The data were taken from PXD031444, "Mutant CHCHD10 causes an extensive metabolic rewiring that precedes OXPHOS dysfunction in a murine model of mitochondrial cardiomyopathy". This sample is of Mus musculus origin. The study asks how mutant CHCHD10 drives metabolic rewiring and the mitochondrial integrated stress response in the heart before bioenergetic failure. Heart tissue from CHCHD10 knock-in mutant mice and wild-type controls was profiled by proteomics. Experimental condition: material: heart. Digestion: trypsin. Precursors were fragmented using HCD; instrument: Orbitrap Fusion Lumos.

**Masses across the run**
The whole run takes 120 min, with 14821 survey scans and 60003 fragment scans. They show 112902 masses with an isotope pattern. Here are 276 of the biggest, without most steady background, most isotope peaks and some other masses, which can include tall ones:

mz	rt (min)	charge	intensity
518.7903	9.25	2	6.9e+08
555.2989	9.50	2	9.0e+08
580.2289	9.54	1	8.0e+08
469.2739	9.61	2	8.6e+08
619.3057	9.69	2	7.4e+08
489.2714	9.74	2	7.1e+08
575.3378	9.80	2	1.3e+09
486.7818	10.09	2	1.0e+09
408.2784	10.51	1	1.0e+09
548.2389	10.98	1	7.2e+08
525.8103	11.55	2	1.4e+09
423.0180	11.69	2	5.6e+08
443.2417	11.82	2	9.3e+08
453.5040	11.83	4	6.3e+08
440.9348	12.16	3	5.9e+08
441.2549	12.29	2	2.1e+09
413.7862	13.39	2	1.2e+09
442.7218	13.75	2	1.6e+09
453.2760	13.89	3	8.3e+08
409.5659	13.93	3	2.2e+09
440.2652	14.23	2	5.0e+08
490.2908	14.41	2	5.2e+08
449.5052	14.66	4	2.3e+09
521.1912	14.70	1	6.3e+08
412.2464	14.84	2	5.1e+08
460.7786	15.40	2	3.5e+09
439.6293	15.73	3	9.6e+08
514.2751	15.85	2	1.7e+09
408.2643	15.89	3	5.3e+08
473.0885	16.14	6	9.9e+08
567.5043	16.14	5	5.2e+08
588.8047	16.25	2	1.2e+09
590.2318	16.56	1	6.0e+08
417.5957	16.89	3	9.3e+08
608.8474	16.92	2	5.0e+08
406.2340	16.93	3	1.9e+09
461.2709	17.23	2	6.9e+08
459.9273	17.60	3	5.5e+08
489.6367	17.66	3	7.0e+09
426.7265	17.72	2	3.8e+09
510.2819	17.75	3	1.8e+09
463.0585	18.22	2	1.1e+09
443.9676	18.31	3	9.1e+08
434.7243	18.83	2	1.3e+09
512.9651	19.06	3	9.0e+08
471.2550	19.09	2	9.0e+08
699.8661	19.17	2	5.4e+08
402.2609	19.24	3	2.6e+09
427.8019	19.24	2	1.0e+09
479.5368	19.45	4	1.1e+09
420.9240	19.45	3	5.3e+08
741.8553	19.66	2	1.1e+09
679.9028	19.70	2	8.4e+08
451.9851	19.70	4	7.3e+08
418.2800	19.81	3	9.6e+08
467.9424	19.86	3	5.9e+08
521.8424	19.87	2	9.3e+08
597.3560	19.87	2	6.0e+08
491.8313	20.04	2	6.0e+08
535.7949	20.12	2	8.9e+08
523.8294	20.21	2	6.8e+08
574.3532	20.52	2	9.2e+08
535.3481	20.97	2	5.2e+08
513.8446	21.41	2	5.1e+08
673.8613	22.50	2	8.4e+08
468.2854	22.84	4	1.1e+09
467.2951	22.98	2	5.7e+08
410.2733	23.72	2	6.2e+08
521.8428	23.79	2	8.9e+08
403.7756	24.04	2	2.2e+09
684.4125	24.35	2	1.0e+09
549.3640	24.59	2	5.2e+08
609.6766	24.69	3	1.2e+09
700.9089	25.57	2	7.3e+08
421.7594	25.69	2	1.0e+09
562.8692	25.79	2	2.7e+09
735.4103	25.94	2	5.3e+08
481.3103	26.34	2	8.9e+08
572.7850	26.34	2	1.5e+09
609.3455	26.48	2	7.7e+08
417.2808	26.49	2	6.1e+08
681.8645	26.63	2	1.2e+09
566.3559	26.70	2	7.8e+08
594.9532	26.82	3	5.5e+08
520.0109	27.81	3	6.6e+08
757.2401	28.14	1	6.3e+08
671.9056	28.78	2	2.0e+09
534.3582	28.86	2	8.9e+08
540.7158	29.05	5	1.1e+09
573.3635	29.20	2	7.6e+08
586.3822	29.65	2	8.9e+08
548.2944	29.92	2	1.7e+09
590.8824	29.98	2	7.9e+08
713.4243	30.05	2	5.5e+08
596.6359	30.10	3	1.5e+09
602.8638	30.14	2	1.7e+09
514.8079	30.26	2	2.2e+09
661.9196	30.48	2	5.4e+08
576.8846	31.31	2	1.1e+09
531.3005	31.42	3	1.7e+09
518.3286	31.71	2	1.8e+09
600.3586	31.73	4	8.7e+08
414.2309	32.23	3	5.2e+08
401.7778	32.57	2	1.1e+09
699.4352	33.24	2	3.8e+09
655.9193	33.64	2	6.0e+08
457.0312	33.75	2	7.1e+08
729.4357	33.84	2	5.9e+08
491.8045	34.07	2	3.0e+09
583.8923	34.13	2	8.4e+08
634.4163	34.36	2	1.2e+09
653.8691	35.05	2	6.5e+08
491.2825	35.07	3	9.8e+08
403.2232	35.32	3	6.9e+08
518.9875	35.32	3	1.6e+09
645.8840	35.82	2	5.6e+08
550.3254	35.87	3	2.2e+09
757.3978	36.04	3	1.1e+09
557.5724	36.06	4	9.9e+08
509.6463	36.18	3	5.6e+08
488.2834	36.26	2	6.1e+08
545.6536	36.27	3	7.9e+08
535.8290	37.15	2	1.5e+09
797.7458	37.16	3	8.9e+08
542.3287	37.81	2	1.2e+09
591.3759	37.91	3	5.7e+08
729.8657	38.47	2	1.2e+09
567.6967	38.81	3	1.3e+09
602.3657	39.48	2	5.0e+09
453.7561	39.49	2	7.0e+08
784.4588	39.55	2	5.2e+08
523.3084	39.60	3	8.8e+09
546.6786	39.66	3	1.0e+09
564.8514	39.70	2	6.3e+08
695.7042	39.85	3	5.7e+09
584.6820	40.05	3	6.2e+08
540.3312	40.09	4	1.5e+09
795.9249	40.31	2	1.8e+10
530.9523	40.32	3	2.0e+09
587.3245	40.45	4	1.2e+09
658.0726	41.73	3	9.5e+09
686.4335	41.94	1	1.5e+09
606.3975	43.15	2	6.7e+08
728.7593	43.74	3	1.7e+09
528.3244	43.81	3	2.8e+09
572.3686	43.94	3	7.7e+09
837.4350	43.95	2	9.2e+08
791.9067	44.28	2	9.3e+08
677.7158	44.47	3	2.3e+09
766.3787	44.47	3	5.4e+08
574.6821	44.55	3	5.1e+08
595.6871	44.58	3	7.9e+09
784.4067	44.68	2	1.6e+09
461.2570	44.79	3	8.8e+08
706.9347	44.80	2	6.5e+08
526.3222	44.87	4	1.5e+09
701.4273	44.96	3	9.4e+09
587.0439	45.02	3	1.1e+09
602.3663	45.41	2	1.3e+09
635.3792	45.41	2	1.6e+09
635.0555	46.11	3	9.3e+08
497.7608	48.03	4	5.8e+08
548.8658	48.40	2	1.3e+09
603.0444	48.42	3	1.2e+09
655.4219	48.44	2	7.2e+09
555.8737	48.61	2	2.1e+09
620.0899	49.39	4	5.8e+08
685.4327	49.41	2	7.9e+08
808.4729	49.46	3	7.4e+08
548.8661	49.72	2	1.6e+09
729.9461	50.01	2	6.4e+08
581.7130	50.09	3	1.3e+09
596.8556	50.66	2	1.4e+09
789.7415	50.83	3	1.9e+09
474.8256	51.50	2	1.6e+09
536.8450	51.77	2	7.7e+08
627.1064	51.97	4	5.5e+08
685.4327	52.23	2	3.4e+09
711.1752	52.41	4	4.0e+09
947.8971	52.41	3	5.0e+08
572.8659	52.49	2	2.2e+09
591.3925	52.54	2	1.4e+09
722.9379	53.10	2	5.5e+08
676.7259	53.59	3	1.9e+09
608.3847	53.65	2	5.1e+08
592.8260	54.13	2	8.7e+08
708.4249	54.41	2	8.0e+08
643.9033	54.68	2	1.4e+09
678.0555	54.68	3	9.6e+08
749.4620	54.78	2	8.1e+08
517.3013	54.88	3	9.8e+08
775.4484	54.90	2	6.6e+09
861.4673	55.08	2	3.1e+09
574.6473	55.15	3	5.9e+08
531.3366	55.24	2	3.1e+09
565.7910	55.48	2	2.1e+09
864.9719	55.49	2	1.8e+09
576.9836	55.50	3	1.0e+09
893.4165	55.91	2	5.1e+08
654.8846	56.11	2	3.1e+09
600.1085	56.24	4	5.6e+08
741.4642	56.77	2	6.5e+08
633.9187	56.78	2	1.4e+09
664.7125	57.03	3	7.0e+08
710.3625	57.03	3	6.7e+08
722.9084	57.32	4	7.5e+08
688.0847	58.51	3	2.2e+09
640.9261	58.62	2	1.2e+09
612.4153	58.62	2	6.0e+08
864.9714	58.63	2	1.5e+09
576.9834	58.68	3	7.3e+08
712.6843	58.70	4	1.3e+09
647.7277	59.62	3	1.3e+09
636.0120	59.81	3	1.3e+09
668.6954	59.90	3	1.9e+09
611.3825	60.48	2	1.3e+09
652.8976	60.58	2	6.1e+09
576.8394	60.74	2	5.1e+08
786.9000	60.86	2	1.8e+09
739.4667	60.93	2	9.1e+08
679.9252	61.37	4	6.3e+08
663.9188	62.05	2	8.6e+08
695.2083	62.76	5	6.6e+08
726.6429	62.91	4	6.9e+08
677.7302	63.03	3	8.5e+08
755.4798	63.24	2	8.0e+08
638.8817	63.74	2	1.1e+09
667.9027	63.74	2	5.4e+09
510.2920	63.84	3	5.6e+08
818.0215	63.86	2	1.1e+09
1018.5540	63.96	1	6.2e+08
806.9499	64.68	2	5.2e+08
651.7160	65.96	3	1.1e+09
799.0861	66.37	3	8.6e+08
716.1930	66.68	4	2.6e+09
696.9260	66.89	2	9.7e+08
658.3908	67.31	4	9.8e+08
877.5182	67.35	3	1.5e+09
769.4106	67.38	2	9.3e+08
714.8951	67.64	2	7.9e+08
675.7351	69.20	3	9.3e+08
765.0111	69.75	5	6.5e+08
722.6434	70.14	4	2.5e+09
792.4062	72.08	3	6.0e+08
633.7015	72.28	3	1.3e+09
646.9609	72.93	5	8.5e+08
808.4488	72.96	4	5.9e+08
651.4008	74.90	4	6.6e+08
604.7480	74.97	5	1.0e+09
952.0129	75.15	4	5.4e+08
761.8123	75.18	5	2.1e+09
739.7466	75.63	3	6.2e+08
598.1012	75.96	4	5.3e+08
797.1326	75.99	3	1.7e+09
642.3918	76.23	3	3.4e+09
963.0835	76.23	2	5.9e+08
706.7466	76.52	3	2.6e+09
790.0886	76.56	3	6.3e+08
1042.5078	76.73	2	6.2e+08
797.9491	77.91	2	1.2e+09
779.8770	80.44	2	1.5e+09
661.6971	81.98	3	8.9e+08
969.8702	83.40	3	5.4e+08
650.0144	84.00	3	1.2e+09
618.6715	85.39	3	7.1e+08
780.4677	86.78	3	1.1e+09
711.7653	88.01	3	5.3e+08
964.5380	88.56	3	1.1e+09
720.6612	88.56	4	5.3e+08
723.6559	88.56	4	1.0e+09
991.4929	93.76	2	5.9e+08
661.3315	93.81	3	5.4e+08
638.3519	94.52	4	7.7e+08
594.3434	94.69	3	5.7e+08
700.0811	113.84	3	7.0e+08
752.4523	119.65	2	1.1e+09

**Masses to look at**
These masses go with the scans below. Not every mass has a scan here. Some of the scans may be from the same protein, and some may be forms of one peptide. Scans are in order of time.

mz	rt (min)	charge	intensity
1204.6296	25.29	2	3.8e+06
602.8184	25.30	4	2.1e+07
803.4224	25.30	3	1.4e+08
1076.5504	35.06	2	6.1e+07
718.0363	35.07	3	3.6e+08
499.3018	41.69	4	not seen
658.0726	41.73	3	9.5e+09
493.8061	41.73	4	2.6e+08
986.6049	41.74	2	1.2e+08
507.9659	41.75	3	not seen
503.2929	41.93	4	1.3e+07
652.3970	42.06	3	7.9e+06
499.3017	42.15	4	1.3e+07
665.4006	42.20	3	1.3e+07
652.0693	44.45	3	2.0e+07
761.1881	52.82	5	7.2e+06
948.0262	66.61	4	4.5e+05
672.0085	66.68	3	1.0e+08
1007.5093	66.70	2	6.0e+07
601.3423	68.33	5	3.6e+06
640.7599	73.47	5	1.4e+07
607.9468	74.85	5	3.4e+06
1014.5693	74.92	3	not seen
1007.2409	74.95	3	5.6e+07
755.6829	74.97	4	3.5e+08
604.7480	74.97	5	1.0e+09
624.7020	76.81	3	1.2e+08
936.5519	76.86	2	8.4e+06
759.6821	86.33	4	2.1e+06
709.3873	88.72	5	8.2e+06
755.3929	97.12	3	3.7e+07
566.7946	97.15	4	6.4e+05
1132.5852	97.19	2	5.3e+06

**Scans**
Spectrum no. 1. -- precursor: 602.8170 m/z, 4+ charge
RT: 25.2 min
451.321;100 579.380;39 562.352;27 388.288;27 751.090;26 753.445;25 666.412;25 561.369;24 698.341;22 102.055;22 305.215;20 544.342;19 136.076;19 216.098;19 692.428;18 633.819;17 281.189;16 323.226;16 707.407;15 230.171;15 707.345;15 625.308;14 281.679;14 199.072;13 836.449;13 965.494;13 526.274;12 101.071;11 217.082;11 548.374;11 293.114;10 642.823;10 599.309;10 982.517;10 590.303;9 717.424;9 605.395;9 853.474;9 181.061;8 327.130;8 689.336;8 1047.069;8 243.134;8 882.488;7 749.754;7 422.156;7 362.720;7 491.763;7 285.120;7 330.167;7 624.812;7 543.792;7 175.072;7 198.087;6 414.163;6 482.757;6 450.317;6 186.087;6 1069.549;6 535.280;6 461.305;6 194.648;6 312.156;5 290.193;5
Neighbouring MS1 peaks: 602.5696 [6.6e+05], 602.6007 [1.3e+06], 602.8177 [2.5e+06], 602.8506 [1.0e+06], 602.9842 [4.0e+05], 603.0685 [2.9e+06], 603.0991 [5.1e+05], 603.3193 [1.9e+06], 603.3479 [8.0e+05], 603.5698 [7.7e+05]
Hits:
* QK[TMTpro]YEESQSELESSQK[TMTpro] - near certain
Peak labels:
a1 101.071
imm E 102.055
imm Y 136.076
internal SS 175.072
internal SQ-H2O 198.087
internal ES-H2O 199.072
internal SQ 216.098
internal ES 217.082
internal EL 243.134
b2++ 281.189
y2-NH3++ 281.679
y2++ 290.193
internal YE 293.114
tag ion 305.215
internal SEL-H2O 312.156
internal SEL 330.167
b3++ 362.720
internal YEE 422.156
y1 451.321
b5-H2O++ 482.757
b5++ 491.763
b6-H2O++ 526.274
b6++ 535.280
b2-NH3 544.342
b2 561.369
y2-NH3 562.352
y2 579.380
b7-H2O++ 590.303
b7++ 599.309
b8-H2O++ 633.819
b8++ 642.823
y3 666.412
b9-H2O++ 698.341
b9++ 707.345
b3-NH3 707.407
y4 753.445
b4-NH3 836.449
b4 853.474
y5 882.488
b5-NH3 965.494
b5 982.517
b6 1069.549

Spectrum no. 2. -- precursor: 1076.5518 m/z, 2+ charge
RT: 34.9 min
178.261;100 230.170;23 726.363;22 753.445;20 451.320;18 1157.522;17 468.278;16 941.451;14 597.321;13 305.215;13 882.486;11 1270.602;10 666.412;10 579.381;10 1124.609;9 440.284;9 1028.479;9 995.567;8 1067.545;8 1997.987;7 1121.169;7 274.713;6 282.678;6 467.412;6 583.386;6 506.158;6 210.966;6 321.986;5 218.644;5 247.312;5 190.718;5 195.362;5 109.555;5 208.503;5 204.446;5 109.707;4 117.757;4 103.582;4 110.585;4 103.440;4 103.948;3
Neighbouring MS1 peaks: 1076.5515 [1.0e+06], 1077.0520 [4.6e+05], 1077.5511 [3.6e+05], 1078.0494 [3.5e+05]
Against scan 1, this peptide measures about 256.15 Da lighter. Shared peaks include that scan's y1, y2, y3, y4 and y5. Moved by the same mass: scan 1's b4 to 597.321 (b2 here), b5 to 726.363 (b3 here).
Hits:
* [TMTpro]-YEESQSELESSQK[TMTpro] - near certain
Peak labels:
tag ion 305.215
a1 440.284
y1 451.320
b1 468.278
y2 579.381
b2 597.321
y3 666.412
b3 726.363
y4 753.445
y5 882.486
b5 941.451
y6 995.567
b6 1028.479
prec-H2O++ 1067.545
y7 1124.609
b7 1157.522
b8 1270.602

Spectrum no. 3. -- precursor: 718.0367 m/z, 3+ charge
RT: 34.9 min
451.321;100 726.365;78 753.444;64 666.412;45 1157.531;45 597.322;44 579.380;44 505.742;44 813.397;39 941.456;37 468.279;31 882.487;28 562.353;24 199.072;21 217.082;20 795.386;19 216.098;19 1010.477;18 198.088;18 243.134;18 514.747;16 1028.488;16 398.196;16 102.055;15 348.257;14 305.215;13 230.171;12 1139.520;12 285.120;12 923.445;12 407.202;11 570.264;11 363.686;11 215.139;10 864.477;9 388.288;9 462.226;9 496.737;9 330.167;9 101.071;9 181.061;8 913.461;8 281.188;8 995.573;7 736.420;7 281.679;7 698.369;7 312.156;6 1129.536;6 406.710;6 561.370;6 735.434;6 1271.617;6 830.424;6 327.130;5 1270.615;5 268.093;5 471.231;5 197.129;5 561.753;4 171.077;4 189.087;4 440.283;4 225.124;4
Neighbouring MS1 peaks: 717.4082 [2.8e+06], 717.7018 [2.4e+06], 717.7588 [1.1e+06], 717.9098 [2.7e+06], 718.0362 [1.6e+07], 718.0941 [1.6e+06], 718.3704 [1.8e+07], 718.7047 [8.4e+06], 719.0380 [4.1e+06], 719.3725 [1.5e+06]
The same neutral mass as scan 2, in a different charge state and at about the same time. The peaks in common include scan 2's b7, b8, y1, y2, y3, y4, y5 and y6.
Hits:
* [TMTpro]-YEESQSELESSQK[TMTpro] - near certain
Peak labels:
imm Q 101.071
imm E 102.055
internal ES-CO 189.087
internal SQ-H2O 198.088
internal ES-H2O 199.072
internal EL-CO 215.139
internal SQ 216.098
internal ES 217.082
internal EL-H2O 225.124
internal EL 243.134
y2-NH3++ 281.679
tag ion 305.215
internal SEL-H2O 312.156
internal SEL 330.167
a1 440.283
y1 451.321
b1 468.279
y2-H2O 561.370
y2-NH3 562.353
y2 579.380
b2 597.322
y3 666.412
a3 698.369
b3 726.365
y4-H2O 735.434
y4-NH3 736.420
y4 753.444
b4-H2O 795.386
b4 813.397
y5-H2O 864.477
y5 882.487
a5 913.461
b5-H2O 923.445
b5 941.456
y6 995.573
b6-H2O 1010.477
b6 1028.488
a7 1129.536
b7-H2O 1139.520
b7 1157.531
b8 1270.615
b8 M+1 1271.617

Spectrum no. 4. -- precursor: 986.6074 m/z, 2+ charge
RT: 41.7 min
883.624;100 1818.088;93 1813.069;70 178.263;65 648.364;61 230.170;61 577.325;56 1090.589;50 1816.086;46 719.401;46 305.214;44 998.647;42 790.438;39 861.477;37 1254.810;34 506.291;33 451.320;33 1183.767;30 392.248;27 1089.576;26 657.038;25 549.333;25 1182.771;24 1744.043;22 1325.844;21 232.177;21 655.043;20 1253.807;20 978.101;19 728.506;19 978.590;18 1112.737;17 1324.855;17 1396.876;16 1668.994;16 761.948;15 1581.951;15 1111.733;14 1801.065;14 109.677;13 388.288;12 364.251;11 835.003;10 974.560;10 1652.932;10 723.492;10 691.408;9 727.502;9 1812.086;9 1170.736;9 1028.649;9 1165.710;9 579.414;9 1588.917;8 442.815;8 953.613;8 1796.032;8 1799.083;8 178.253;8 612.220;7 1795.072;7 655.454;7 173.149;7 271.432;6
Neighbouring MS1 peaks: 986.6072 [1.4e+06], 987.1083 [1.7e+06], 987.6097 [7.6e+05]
Hits:
* [TMTpro]-SNAAAAALDK[TMTpro]K[TMTpro] - near certain
Peak labels:
tag ion 305.214
a1 364.251
b1 392.248
y1 451.320
b2 506.291
a3 549.333
b3 577.325
b4 648.364
a5 691.408
b5 719.401
b6 790.438
b7 861.477
y2 883.624
b8 974.560
y3 998.647
y4 1111.733
y4 M+1 1112.737
y5 1182.771
y5 M+1 1183.767
y6 1253.807
y7 1324.855

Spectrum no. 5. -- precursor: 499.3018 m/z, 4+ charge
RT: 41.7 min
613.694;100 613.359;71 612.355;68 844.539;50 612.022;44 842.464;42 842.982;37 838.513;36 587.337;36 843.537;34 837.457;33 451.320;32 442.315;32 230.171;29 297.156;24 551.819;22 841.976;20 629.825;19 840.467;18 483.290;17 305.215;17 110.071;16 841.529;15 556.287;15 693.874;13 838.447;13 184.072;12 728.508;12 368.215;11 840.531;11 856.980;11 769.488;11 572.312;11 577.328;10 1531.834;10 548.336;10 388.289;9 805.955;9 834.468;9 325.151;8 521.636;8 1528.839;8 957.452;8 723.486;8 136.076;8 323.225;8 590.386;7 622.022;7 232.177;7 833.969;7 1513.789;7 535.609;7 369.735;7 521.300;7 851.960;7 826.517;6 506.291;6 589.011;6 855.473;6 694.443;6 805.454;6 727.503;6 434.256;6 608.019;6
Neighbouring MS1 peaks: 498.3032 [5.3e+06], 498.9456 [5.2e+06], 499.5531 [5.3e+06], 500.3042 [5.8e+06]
Hits:
* [TMTpro]-SNAAAAALDK[TMTpro]K[TMTpro] plus a sodium ion in place of a proton (+21.982 Da), site not determined - long shot
Peak labels:
tag ion 305.215
y2++ 442.315
y1 451.320
b2 506.291
b3 577.328

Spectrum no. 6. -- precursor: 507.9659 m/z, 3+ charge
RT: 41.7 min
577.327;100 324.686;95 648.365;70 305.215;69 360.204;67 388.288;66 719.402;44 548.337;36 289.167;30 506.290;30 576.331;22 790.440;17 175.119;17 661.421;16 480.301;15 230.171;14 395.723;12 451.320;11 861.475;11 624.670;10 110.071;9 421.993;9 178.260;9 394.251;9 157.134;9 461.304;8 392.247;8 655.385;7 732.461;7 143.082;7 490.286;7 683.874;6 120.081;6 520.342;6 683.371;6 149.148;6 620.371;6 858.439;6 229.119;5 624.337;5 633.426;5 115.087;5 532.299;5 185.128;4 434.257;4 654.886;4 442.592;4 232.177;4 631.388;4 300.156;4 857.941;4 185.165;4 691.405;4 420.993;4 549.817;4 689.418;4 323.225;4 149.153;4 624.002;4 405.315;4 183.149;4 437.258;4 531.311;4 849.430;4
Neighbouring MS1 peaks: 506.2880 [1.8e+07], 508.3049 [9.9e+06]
Relative to scan 4, the neutral mass is about 450.32 Da lighter. Shared peaks include that scan's b1, b2, b3, b4, b5, b6, b7 and y1. Shifted by that mass: that scan's y4 to 661.421 (y3 here), y5 to 732.461 (y4 here).
Hits:
* [TMTpro]-SNAAAAALD[Dehydrated]K[TMTpro] - very likely
Peak labels:
tag ion 305.215
b1 392.247
y1 451.320
b2 506.290
y2-NH3 531.311
y2 548.337
b3 577.327
a4 620.371
b4 648.365
y3 661.421
a5 691.405
b5 719.402
y4 732.461
b6 790.440
b7 861.475

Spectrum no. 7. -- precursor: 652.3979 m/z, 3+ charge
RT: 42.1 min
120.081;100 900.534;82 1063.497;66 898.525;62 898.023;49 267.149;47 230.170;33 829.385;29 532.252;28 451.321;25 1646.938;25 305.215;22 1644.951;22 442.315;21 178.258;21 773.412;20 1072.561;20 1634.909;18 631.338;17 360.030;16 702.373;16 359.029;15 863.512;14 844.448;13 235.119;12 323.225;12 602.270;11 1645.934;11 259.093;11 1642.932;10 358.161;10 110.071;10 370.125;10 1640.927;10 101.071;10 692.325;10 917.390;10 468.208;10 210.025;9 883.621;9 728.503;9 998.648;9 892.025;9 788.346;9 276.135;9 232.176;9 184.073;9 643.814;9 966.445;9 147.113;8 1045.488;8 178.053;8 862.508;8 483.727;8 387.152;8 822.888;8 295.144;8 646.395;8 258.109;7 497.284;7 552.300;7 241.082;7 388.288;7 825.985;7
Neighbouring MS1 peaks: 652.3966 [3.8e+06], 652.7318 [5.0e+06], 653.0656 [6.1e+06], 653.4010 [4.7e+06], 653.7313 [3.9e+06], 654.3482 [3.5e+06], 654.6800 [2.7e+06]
Hits:
* [TMTpro]-SN[Ammonia-loss]AAAAALDK[TMTpro]K[TMTpro] - long shot
Peak labels:
tag ion 305.215
y2++ 442.315
y1 451.321
b4 631.338
prec-H2O+++ 646.395
b5 702.373
b6 773.412
b7 844.448
y2 883.621
y3 998.648
b9 1072.561

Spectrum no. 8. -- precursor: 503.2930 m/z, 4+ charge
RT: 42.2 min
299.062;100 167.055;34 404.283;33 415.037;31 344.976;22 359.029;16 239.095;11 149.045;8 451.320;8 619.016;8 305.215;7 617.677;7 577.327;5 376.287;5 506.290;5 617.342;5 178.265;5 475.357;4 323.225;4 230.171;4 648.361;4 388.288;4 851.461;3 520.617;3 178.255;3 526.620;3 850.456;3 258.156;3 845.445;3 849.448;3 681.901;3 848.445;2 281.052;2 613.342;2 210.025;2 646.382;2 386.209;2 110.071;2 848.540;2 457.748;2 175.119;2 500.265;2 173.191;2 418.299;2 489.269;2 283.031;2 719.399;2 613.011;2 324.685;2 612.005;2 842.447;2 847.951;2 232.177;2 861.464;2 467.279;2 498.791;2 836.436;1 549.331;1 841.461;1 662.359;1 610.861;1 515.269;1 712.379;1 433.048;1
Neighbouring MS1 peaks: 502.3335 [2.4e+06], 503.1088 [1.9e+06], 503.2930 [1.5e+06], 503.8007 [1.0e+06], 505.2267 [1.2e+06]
Hits:
* [TMTpro]-SNAAAAALDK[TMTpro]K[TMTpro] and a calcium ion in place of two protons (+37.947 Da), position not fixed by the fragments - toss-up
Peak labels:
tag ion 305.215
y1 451.320
b2-NH3 489.269
prec-H2O++++ 498.791
b2 506.290
a3 549.331
b3 577.327
y5++ 610.861
y6++ 646.382
b4 648.361
y7++ 681.901
b5 719.399

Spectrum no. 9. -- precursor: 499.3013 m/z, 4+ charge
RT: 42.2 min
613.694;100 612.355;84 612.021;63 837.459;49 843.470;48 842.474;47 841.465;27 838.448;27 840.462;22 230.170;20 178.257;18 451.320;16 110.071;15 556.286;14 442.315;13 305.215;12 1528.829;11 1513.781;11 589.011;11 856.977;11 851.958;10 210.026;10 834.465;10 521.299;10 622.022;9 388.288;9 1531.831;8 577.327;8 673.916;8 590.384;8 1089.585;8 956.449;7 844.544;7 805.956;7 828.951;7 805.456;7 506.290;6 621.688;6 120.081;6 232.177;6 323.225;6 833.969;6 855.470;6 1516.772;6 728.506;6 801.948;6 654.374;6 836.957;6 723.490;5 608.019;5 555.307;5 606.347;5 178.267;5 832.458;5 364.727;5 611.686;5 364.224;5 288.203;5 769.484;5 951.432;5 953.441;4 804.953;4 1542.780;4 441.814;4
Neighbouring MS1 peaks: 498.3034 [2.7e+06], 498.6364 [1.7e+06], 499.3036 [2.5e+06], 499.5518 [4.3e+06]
Hits:
* [TMTpro]-SNAAAAALDK[TMTpro]K[TMTpro] with a sodium ion in place of a proton (+21.982 Da); the site is not settled - toss-up
Peak labels:
tag ion 305.215
y2++ 442.315
y1 451.320
b2 506.290
b3 577.327
y7++ 673.916
b7-H2O 843.470

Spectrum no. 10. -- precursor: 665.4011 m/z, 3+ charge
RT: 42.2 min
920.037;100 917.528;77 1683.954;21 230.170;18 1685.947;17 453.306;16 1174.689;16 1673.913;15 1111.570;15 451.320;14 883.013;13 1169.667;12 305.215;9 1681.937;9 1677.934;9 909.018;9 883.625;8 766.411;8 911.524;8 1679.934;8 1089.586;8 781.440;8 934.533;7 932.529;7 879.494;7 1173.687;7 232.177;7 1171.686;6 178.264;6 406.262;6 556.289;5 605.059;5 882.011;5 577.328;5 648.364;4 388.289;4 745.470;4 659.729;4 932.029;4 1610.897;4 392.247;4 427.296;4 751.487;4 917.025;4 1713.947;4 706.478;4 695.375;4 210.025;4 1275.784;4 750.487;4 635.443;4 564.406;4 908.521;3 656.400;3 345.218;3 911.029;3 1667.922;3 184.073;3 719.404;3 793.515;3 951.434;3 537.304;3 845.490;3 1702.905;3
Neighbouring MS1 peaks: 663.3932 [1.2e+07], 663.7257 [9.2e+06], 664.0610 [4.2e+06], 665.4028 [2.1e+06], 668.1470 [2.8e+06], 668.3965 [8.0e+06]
Hits:
* [TMTpro]-SNAAAAALDK[TMTpro]K[TMTpro] with a sodium ion in place of a proton (+21.982 Da) (unlocalised) - toss-up
Peak labels:
tag ion 305.215
b1 392.247
y1 451.320
b3 577.328
b4 648.364
prec-NH3+++ 659.729
b5 719.404
y2 883.625
b9 1111.570
y6 1275.784

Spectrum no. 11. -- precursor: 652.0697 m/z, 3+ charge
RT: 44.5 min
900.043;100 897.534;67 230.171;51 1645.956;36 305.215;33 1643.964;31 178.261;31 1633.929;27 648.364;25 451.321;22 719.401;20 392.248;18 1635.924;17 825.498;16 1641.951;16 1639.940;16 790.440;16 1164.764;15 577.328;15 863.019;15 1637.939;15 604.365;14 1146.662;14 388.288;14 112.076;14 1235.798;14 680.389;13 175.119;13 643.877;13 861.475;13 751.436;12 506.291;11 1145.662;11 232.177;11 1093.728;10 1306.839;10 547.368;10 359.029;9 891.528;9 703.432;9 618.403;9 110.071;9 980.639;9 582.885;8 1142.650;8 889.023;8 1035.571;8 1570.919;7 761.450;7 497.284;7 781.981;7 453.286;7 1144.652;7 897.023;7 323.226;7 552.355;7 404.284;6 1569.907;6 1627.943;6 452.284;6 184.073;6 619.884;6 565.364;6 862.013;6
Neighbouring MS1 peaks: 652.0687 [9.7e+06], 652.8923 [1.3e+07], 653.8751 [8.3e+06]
Against scan 4, the neutral mass is about 18.01 Da lighter. Recurring here: that scan's b1, b2, b3, b4, b5, b6, b7 and y1. Moved by the same mass: scan 4's y3 to 980.639, y4 to 1093.728, y5 to 1164.764, y6 to 1235.798, y7 to 1306.839.
Hits:
* [TMTpro]-SNAAAAALD[Dehydrated]K[TMTpro]K[TMTpro] - very likely
Peak labels:
tag ion 305.215
b1 392.248
y1 451.321
b2 506.291
y4++ 547.368
b3 577.328
y5++ 582.885
y6++ 618.403
b4 648.364
b5 719.401
y10++ 781.981
b6 790.440
b7 861.475
y3 980.639
y4 1093.728
y5 1164.764
y6 1235.798
y7 1306.839

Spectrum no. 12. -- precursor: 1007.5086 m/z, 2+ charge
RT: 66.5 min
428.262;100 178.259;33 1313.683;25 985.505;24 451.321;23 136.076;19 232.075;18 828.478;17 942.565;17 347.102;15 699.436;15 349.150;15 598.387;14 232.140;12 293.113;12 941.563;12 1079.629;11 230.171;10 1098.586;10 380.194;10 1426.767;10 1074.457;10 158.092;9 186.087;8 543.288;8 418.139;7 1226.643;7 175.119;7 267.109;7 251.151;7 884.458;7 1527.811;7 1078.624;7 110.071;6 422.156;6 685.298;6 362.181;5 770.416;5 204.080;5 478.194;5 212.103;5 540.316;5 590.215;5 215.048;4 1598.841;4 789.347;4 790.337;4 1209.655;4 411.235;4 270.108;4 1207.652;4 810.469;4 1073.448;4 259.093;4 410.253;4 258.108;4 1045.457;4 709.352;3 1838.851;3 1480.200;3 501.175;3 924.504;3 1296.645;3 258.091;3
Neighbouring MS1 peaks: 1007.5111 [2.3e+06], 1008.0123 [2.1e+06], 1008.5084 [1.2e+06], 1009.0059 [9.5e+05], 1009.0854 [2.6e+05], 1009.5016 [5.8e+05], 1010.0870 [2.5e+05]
Hits:
* NAYEESLEHLETFK[TMTpro] - near certain
Peak labels:
imm H 110.071
imm Y 136.076
a2 158.092
b2 186.087
b3 349.150
internal LEH-H2O 362.181
internal LEH 380.194
internal YEE 422.156
y1 451.321
b4 478.194
b5-NH3 590.215
y2 598.387
y3 699.436
b7-H2O 789.347
y4-H2O 810.469
y4 828.478
y5 941.563
a9 1045.457
b9 1073.448
y6 1078.624
y7 1207.652

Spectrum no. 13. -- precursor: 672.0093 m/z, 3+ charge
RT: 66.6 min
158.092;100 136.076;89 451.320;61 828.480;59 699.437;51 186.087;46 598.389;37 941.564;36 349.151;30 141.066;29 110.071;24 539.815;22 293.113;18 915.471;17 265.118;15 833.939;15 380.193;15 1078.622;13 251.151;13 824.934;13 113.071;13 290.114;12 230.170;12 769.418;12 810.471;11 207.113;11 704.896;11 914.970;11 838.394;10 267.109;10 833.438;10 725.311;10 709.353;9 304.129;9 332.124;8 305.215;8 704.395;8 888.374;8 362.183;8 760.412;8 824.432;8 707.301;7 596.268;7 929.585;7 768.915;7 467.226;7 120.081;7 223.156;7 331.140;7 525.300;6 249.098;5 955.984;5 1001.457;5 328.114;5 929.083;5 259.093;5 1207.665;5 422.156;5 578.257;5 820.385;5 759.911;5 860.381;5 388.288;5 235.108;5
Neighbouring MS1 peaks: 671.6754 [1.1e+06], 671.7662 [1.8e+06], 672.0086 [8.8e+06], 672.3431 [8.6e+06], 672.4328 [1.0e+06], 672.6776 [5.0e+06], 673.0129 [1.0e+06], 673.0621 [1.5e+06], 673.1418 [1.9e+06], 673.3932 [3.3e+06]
Same neutral mass as scan 12, in a different charge state and at about the same time. The peaks in common include scan 12's b3, y1, y2, y3, y4, y5, y6 and y7.
Hits:
* NAYEESLEHLETFK[TMTpro] - near certain
Peak labels:
imm H 110.071
imm F 120.081
imm Y 136.076
a2 158.092
b2 186.087
internal AY-CO 207.113
internal HL-CO 223.156
internal AY 235.108
internal EH-H2O 249.098
internal HL 251.151
internal EE 259.093
internal YE-CO 265.118
internal EH 267.109
internal YE 293.113
tag ion 305.215
b3-H2O 331.140
b3-NH3 332.124
b3 349.151
internal LEH-H2O 362.183
internal LEH 380.193
internal YEE 422.156
y1 451.320
internal SLEH 467.226
y6++ 539.815
y2 598.389
y3 699.437
y9++ 704.395
y9++ M+1 704.896
y10-H2O++ 759.911
y10-H2O++ M+1 760.412
y10++ 768.915
y10++ M+1 769.418
y4-H2O 810.471
y11-H2O++ 824.432
y11-H2O++ M+1 824.934
y4 828.480
y11++ 833.438
y11++ M+1 833.939
y12++ 914.970
y12++ M+1 915.471
y5 941.564
y6 1078.622
y7 1207.665

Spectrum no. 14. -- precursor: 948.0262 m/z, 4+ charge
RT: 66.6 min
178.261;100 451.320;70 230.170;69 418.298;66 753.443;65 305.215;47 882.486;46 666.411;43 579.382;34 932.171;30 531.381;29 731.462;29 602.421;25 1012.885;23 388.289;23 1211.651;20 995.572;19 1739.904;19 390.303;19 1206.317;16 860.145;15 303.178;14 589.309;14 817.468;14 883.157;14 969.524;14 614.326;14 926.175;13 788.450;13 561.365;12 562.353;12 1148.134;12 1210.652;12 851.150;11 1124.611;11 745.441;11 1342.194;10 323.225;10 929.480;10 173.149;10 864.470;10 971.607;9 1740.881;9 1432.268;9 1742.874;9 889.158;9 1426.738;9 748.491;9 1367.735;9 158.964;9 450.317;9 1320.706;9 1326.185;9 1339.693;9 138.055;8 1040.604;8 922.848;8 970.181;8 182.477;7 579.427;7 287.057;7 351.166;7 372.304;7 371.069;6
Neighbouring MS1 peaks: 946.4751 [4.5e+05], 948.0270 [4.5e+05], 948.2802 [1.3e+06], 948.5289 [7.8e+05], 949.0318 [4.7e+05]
Relative to scan 1, this peptide measures about 1380.84 Da heavier. The peaks in common include scan 1's y1, y2, y3, y4 and y5. Moved by the same mass, divided by the ion's charge: that scan's b2++ to 971.607 (b8++ here).
Hits:
* [TMTpro]-ILAEW[Dioxidation]K[TMTpro]QK[TMTpro]YEESQSELESSQK[TMTpro] - very likely
Peak labels:
tag ion 305.215
a1 390.303
b1 418.298
y1 451.320
b2 531.381
y2-H2O 561.365
y2-NH3 562.353
y2 579.382
b3 602.421
y3 666.411
b4 731.462
b10+++ 745.441
y4 753.443
b11+++ 788.450
b12+++ 817.468
b13+++ 860.145
y5-H2O 864.470
y5 882.486
b14+++ 889.158
b15+++ 932.171
b8++ 971.607
y6 995.572
b17+++ 1012.885
y7 1124.611
y8 1211.651
y9 1339.693
y10 1426.738

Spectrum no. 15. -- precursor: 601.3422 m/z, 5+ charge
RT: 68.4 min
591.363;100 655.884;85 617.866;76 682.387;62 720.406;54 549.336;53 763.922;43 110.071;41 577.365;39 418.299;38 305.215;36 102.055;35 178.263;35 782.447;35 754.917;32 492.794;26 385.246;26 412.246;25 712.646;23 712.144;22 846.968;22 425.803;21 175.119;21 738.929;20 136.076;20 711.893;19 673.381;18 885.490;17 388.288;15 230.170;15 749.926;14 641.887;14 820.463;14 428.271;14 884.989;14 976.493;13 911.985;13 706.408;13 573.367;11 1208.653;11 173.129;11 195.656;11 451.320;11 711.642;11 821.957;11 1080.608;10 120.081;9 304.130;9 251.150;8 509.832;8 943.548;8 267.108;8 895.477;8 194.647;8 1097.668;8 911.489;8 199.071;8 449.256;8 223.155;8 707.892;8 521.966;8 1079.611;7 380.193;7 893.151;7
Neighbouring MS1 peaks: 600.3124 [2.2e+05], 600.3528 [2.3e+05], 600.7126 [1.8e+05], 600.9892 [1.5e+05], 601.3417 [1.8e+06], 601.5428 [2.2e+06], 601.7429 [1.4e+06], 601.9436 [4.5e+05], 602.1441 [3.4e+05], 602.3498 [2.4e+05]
Hits:
* [TMTpro]-LK[TMTpro]N[Ammonia-loss]AYEESLEHLETFK[TMTpro]R - likely
Peak labels:
imm E 102.055
imm H 110.071
imm F 120.081
imm Y 136.076
y1 175.119
internal HL-CO 223.155
internal HL 251.150
internal EH 267.108
tag ion 305.215
internal LEH 380.193
y7+++ 412.246
b1 418.299
b2++ 425.803
y4++ 428.271
y5++ 492.794
b4++ 509.832
y10+++ 521.966
y6++ 549.336
b5++ 591.363
y7++ 617.866
b6++ 655.884
y8-H2O++ 673.381
y8++ 682.387
b7-NH3++ 711.893
b7++ 720.406
y9++ 738.929
b8-H2O++ 754.917
b8++ 763.922
y10++ 782.447
b9++ 820.463
y11++ 846.968
b10++ 884.989
b10++ M+1 885.490
y12++ 911.489
y12++ M+1 911.985
y6 1097.668

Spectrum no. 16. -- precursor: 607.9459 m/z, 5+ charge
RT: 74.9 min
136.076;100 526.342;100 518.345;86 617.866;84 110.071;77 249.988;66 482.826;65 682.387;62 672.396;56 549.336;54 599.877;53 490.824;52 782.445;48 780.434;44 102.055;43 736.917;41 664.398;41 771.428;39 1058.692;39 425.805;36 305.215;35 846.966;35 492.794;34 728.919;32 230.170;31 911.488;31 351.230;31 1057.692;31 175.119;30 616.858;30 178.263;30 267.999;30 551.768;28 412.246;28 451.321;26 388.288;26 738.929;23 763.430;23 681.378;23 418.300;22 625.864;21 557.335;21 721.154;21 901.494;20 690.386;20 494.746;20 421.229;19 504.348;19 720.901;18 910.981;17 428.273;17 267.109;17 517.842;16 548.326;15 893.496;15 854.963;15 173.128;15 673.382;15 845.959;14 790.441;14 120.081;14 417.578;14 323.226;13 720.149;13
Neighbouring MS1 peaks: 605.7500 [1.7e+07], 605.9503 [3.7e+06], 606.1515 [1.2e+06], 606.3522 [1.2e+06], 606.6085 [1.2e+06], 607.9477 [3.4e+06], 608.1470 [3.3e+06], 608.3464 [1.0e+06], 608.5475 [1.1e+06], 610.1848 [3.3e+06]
Hits: none found

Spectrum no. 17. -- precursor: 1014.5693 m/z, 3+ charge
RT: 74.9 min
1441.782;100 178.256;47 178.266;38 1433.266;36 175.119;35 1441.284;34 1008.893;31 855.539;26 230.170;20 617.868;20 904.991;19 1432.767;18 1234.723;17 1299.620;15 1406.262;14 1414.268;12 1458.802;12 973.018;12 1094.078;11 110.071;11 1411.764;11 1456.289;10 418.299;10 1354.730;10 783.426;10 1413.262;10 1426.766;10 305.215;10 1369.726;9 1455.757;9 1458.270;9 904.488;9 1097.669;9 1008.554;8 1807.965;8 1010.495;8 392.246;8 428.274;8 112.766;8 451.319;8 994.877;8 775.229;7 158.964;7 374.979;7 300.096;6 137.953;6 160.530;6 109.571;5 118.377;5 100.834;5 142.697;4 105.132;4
Hits:
* [TMTpro]-LK[TMTpro]NAYEESLEHLETFK[TMTpro]R, carrying a sodium ion in place of a proton (+21.982 Da) at an undetermined site - toss-up
Peak labels:
imm H 110.071
y1 175.119
tag ion 305.215
b1 418.299
y4++ 428.274
y7++ 617.868
b8++ 783.426
y4 855.539
b10++ 904.488
b11++ 973.018
prec-H2O+++ 1008.554
prec-NH3+++ 1008.893
b13++ 1094.078
y6 1097.669
y7 1234.723
b10 1807.965

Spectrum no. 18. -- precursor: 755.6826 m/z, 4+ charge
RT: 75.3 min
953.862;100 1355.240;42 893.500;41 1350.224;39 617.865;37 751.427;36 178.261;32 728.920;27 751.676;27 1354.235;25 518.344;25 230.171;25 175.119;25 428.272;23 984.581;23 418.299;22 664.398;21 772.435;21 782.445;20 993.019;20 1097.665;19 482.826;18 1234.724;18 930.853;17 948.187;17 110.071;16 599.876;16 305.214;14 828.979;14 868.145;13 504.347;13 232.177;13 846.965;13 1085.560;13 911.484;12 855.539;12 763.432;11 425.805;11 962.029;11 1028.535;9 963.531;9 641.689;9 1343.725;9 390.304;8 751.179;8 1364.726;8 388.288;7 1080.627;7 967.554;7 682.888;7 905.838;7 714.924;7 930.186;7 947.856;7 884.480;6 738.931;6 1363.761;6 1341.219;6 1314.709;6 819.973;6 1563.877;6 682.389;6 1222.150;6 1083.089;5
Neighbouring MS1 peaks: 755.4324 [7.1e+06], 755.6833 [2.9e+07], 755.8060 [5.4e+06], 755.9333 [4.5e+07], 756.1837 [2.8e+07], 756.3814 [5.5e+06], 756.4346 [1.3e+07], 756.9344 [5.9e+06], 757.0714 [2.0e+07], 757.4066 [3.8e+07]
Hits:
* [TMTpro]-LK[TMTpro]NAYEESLEHLETFK[TMTpro]R - near certain
Peak labels:
imm H 110.071
y1 175.119
tag ion 305.214
a1 390.304
b1 418.299
b2++ 425.805
y4++ 428.272
b3++ 482.826
b4++ 518.344
b5++ 599.876
y7++ 617.865
b11+++ 641.689
b6++ 664.398
y8++ 682.389
y8++ M+1 682.888
b7++ 728.920
y9++ 738.931
prec-H2O++++ 751.179
prec-NH3++++ 751.427
prec-NH3++++ M+1 751.676
b8-H2O++ 763.432
b8++ 772.435
y10++ 782.445
b9-H2O++ 819.973
b9++ 828.979
y11++ 846.965
y4 855.539
y16+++ 868.145
b10++ 893.500
y12++ 911.484
b11++ 962.029
y5-NH3 967.554
y5 984.581
y13++ 993.019
y14++ 1028.535
b13++ 1083.089
y15++ 1085.560
y6 1097.665
y7 1234.724
y8 1363.761
y10 1563.877

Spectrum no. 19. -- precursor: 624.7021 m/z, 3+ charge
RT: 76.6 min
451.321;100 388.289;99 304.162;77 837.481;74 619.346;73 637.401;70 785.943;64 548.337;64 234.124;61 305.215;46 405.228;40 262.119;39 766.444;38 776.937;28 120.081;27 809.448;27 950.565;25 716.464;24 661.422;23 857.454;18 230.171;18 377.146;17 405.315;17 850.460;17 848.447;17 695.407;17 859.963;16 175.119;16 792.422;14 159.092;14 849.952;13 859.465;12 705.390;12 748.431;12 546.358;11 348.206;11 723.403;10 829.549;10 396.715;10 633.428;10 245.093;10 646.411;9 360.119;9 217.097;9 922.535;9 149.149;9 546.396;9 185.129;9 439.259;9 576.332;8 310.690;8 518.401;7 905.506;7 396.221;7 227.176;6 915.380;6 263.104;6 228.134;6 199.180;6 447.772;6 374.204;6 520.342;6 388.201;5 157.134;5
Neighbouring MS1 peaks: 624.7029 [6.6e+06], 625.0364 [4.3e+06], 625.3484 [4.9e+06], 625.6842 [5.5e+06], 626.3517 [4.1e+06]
Hits:
* NFDK[TMTpro]ILAEWK[TMTpro] - near certain
Peak labels:
imm F 120.081
internal LA-CO 157.134
imm W 159.092
internal LA 185.129
internal IL-CO 199.180
internal IL 227.176
a2 234.124
b2-NH3 245.093
b2 262.119
internal FD 263.104
tag ion 305.215
y2-NH3++ 310.690
b3-NH3 360.119
b3 377.146
b4-H2O++ 396.221
b4-NH3++ 396.715
b4++ 405.228
y1 451.321
internal K[TMTpro]I-CO 518.401
internal DK[TMTpro]-CO 520.342
internal K[TMTpro]I 546.396
internal DK[TMTpro] 548.337
y2 637.401
internal DK[TMTpro]I 661.422
internal FDK[TMTpro] 695.407
y3-H2O 748.431
y3 766.444
b4-NH3 792.422
b4 809.448
y4 837.481
b5-NH3 905.506
b5 922.535
y5 950.565

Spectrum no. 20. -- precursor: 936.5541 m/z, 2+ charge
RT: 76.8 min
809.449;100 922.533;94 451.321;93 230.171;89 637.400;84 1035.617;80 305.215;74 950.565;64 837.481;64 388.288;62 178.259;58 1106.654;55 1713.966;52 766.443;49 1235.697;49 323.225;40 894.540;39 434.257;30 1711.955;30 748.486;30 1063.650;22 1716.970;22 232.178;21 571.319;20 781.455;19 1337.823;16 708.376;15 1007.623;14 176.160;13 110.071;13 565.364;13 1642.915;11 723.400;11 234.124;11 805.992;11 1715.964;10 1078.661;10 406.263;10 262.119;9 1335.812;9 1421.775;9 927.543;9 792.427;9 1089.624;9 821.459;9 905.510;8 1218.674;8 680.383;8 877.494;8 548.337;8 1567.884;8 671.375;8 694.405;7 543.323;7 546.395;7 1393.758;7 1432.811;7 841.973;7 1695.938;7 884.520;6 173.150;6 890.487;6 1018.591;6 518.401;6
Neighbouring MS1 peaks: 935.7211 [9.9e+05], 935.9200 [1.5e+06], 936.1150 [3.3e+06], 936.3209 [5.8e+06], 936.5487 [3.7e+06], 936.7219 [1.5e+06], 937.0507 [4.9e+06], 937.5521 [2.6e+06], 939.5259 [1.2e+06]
Same neutral mass as scan 19, at another charge and at about the same time. Recurring here: that scan's b2, b4, b5, y1, y2, y3, y4 and y5.
Hits:
* NFDK[TMTpro]ILAEWK[TMTpro] - near certain
Peak labels:
a2 234.124
b2 262.119
tag ion 305.215
y1 451.321
internal K[TMTpro]I-CO 518.401
internal K[TMTpro]I 546.395
internal DK[TMTpro] 548.337
y2 637.400
y7++ 748.486
y3 766.443
a4 781.455
b4-NH3 792.427
y8++ 805.992
b4 809.449
y4 837.481
a5 894.540
b5-NH3 905.510
b5 922.533
prec-H2O++ 927.543
y5 950.565
a6 1007.623
b6-NH3 1018.591
b6 1035.617
y6 1063.650
a7 1078.661
b7-NH3 1089.624
b7 1106.654
b8-NH3 1218.674
b8 1235.697
b9 1421.775

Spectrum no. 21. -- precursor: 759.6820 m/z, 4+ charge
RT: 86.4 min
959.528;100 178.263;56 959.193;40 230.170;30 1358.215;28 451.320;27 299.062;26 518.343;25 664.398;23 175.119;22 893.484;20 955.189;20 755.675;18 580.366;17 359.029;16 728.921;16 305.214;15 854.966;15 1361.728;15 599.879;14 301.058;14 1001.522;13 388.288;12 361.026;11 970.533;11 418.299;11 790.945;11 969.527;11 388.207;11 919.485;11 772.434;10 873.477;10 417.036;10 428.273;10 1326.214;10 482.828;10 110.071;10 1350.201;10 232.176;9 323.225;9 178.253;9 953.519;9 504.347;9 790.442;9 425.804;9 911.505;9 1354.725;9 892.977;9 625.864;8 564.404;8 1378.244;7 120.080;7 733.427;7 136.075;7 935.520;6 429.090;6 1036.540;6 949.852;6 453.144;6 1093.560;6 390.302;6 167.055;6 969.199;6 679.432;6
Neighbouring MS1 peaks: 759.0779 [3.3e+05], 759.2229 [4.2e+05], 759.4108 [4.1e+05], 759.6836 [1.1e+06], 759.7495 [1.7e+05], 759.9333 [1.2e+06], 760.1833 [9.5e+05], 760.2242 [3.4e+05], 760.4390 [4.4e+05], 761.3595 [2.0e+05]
Against scan 18, this peptide measures about 16.00 Da heavier. Shared peaks include scan 18's b3++, b4++, b5++, b6++, b7++, b8++, y1 and y4++. Moved by the same mass, divided by the ion's charge: scan 18's y7++ to 625.864, y10++ to 790.442, y11++ to 854.966, y12++ to 919.485, y14++ to 1036.540.
Hits:
* [TMTpro]-LK[TMTpro]NAYEESLEH[Oxidation]LETFK[TMTpro]R - likely
Peak labels:
imm H 110.071
imm F 120.080
imm Y 136.075
y1 175.119
tag ion 305.214
a1 390.302
b1 418.299
b2++ 425.804
y4++ 428.273
b3++ 482.828
b4++ 518.343
b5++ 599.879
y7++ 625.864
b6++ 664.398
b7++ 728.921
b8++ 772.434
y10++ 790.442
y10++ M+1 790.945
y11++ 854.966
y16+++ 873.477
y12++ 919.485
y14++ 1036.540
y15++ 1093.560

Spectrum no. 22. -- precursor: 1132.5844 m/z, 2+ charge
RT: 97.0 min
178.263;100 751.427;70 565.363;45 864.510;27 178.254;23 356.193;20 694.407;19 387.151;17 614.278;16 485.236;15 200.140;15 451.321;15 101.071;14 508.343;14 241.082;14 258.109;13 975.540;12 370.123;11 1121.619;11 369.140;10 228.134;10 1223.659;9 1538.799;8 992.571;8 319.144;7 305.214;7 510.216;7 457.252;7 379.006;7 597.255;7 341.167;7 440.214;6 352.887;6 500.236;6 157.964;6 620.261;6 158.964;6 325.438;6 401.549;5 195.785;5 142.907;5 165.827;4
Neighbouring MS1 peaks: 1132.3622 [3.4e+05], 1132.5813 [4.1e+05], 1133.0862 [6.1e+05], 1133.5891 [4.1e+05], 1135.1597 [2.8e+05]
Hits:
* NLQEEISDLTEQLGEGGK[TMTpro] - near certain
Peak labels:
imm Q 101.071
a2 200.140
b2 228.134
internal QE 258.109
tag ion 305.214
b3 356.193
internal QEE-H2O 369.140
internal QEE 387.151
y1 451.321
b4 485.236
internal LQEE 500.236
y2 508.343
y3 565.363
b5-NH3 597.255
b5 614.278
y4 694.407
y5 751.427
y6 864.510
y7-NH3 975.540
y7 992.571
y8 1121.619

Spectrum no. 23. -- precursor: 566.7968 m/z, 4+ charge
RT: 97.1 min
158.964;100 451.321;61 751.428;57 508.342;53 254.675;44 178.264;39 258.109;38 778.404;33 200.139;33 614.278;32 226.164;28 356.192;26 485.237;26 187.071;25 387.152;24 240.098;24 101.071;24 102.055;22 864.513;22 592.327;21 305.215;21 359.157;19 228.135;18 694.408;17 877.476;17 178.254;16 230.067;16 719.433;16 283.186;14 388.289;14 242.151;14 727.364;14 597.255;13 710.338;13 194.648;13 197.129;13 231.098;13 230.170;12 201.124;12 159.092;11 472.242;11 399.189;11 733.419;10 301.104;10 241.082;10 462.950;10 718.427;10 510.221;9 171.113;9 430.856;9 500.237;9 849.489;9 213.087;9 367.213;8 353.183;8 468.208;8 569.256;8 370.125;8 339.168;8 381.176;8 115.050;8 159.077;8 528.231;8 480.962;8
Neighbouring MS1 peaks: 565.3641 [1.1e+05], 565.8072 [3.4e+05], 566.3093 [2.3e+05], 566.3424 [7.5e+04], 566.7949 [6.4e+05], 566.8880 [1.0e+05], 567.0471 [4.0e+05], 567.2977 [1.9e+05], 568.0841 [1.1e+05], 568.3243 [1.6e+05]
Same neutral mass as scan 22, at another charge and at about the same time. Shared peaks include that scan's b3, b4, b5, y1, y2, y4, y5 and y6.
Hits:
* NLQEEISDLTEQLGEGGK[TMTpro] - near certain
Peak labels:
imm Q 101.071
imm E 102.055
internal GG 115.050
internal GE-CO 159.077
internal LG 171.113
internal GE 187.071
a2 200.139
internal IS 201.124
internal TE-H2O 213.087
y1++ 226.164
b2 228.135
internal TE 231.098
internal QE-H2O 240.098
internal LQ 242.151
y2++ 254.675
internal QE 258.109
y3++ 283.186
tag ion 305.215
b3-NH3 339.168
b3 356.192
internal TEQ 359.157
y5-H2O++ 367.213
internal QEE 387.152
y1 451.321
b4-NH3 468.208
internal LTEQ 472.242
b4 485.237
internal LQEE 500.237
y2 508.342
b5-NH3 597.255
b5 614.278
y4 694.408
b6-NH3 710.338
b6 727.364
y5-H2O 733.419
y5 751.428
y6 864.513

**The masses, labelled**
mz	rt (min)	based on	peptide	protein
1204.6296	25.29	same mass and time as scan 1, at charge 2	QK[TMTpro]YEESQSELESSQK[TMTpro]	Myh6 (or a close relative)
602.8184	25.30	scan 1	QK[TMTpro]YEESQSELESSQK[TMTpro]	Myh6 (or a close relative)
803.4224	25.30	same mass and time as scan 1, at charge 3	QK[TMTpro]YEESQSELESSQK[TMTpro]	Myh6 (or a close relative)
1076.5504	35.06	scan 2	[TMTpro]-YEESQSELESSQK[TMTpro]	Myh6 (or a close relative)
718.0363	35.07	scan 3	[TMTpro]-YEESQSELESSQK[TMTpro]	Myh6 (or a close relative)
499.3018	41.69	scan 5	[TMTpro]-SNAAAAALDK[TMTpro]K[TMTpro], carrying a sodium ion in place of a proton (+21.982 Da) at an undetermined site (only a guess)	Myh6 (or a close relative), if the peptide is right
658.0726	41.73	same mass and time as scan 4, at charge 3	[TMTpro]-SNAAAAALDK[TMTpro]K[TMTpro]	Myh6 (or a close relative)
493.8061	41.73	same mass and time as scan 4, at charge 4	[TMTpro]-SNAAAAALDK[TMTpro]K[TMTpro]	Myh6 (or a close relative)
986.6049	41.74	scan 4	[TMTpro]-SNAAAAALDK[TMTpro]K[TMTpro]	Myh6 (or a close relative)
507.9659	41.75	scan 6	[TMTpro]-SNAAAAALD[Dehydrated]K[TMTpro]	Myh6 (or a close relative)
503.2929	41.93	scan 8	[TMTpro]-SNAAAAALDK[TMTpro]K[TMTpro] plus a calcium ion in place of two protons (+37.947 Da), site not determined (only a guess)	Myh6 (or a close relative), if the peptide is right
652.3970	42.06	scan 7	[TMTpro]-SN[Ammonia-loss]AAAAALDK[TMTpro]K[TMTpro] (only a guess)	Myh6 (or a close relative), if the peptide is right
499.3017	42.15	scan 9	[TMTpro]-SNAAAAALDK[TMTpro]K[TMTpro] + a sodium ion in place of a proton (+21.982 Da) (site open) (only a guess)	Myh6 (or a close relative), if the peptide is right
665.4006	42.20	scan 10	[TMTpro]-SNAAAAALDK[TMTpro]K[TMTpro] + a sodium ion in place of a proton (+21.982 Da) (site open) (only a guess)	Myh6 (or a close relative), if the peptide is right
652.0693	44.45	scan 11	[TMTpro]-SNAAAAALD[Dehydrated]K[TMTpro]K[TMTpro]	Myh6 (or a close relative)
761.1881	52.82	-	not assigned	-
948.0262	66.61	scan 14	[TMTpro]-ILAEW[Dioxidation]K[TMTpro]QK[TMTpro]YEESQSELESSQK[TMTpro]	Myh6 (or a close relative)
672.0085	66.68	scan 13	NAYEESLEHLETFK[TMTpro]	Myh6 (or a close relative)
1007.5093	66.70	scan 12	NAYEESLEHLETFK[TMTpro]	Myh6 (or a close relative)
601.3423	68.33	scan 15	[TMTpro]-LK[TMTpro]N[Ammonia-loss]AYEESLEHLETFK[TMTpro]R (uncertain)	Myh6 (or a close relative), if the peptide is right
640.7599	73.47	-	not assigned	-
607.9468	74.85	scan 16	not assigned	-
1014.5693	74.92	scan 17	[TMTpro]-LK[TMTpro]NAYEESLEHLETFK[TMTpro]R and a sodium ion in place of a proton (+21.982 Da), position not fixed by the fragments (only a guess)	Myh6 (or a close relative), if the peptide is right
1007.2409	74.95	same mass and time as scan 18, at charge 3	[TMTpro]-LK[TMTpro]NAYEESLEHLETFK[TMTpro]R	Myh6 (or a close relative)
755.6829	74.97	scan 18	[TMTpro]-LK[TMTpro]NAYEESLEHLETFK[TMTpro]R	Myh6 (or a close relative)
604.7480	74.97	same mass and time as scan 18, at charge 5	[TMTpro]-LK[TMTpro]NAYEESLEHLETFK[TMTpro]R	Myh6 (or a close relative)
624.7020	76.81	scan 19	NFDK[TMTpro]ILAEWK[TMTpro]	Myh6 (or a close relative)
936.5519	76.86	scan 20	NFDK[TMTpro]ILAEWK[TMTpro]	Myh6 (or a close relative)
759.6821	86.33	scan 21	[TMTpro]-LK[TMTpro]NAYEESLEH[Oxidation]LETFK[TMTpro]R (uncertain)	Myh6 (or a close relative), if the peptide is right
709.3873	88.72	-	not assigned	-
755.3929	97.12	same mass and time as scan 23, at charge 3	NLQEEISDLTEQLGEGGK[TMTpro]	Myh6
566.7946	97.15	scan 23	NLQEEISDLTEQLGEGGK[TMTpro]	Myh6
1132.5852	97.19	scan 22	NLQEEISDLTEQLGEGGK[TMTpro]	Myh6

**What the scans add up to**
- Scans 1, 2, 3, 4, 6, 11, 12, 13, 14, 18, 19, 20, 22 and 23: 9 peptides of Myosin-6 (Myh6, Q02566). These scans cover residues 1437-1447, 1450-1474, 1486-1502 and 1506-1523 of its 1938 residues. 8 of the peptides could also come from a close relative. Scans 5, 7, 8, 9, 10, 15, 17 and 21 may belong here too.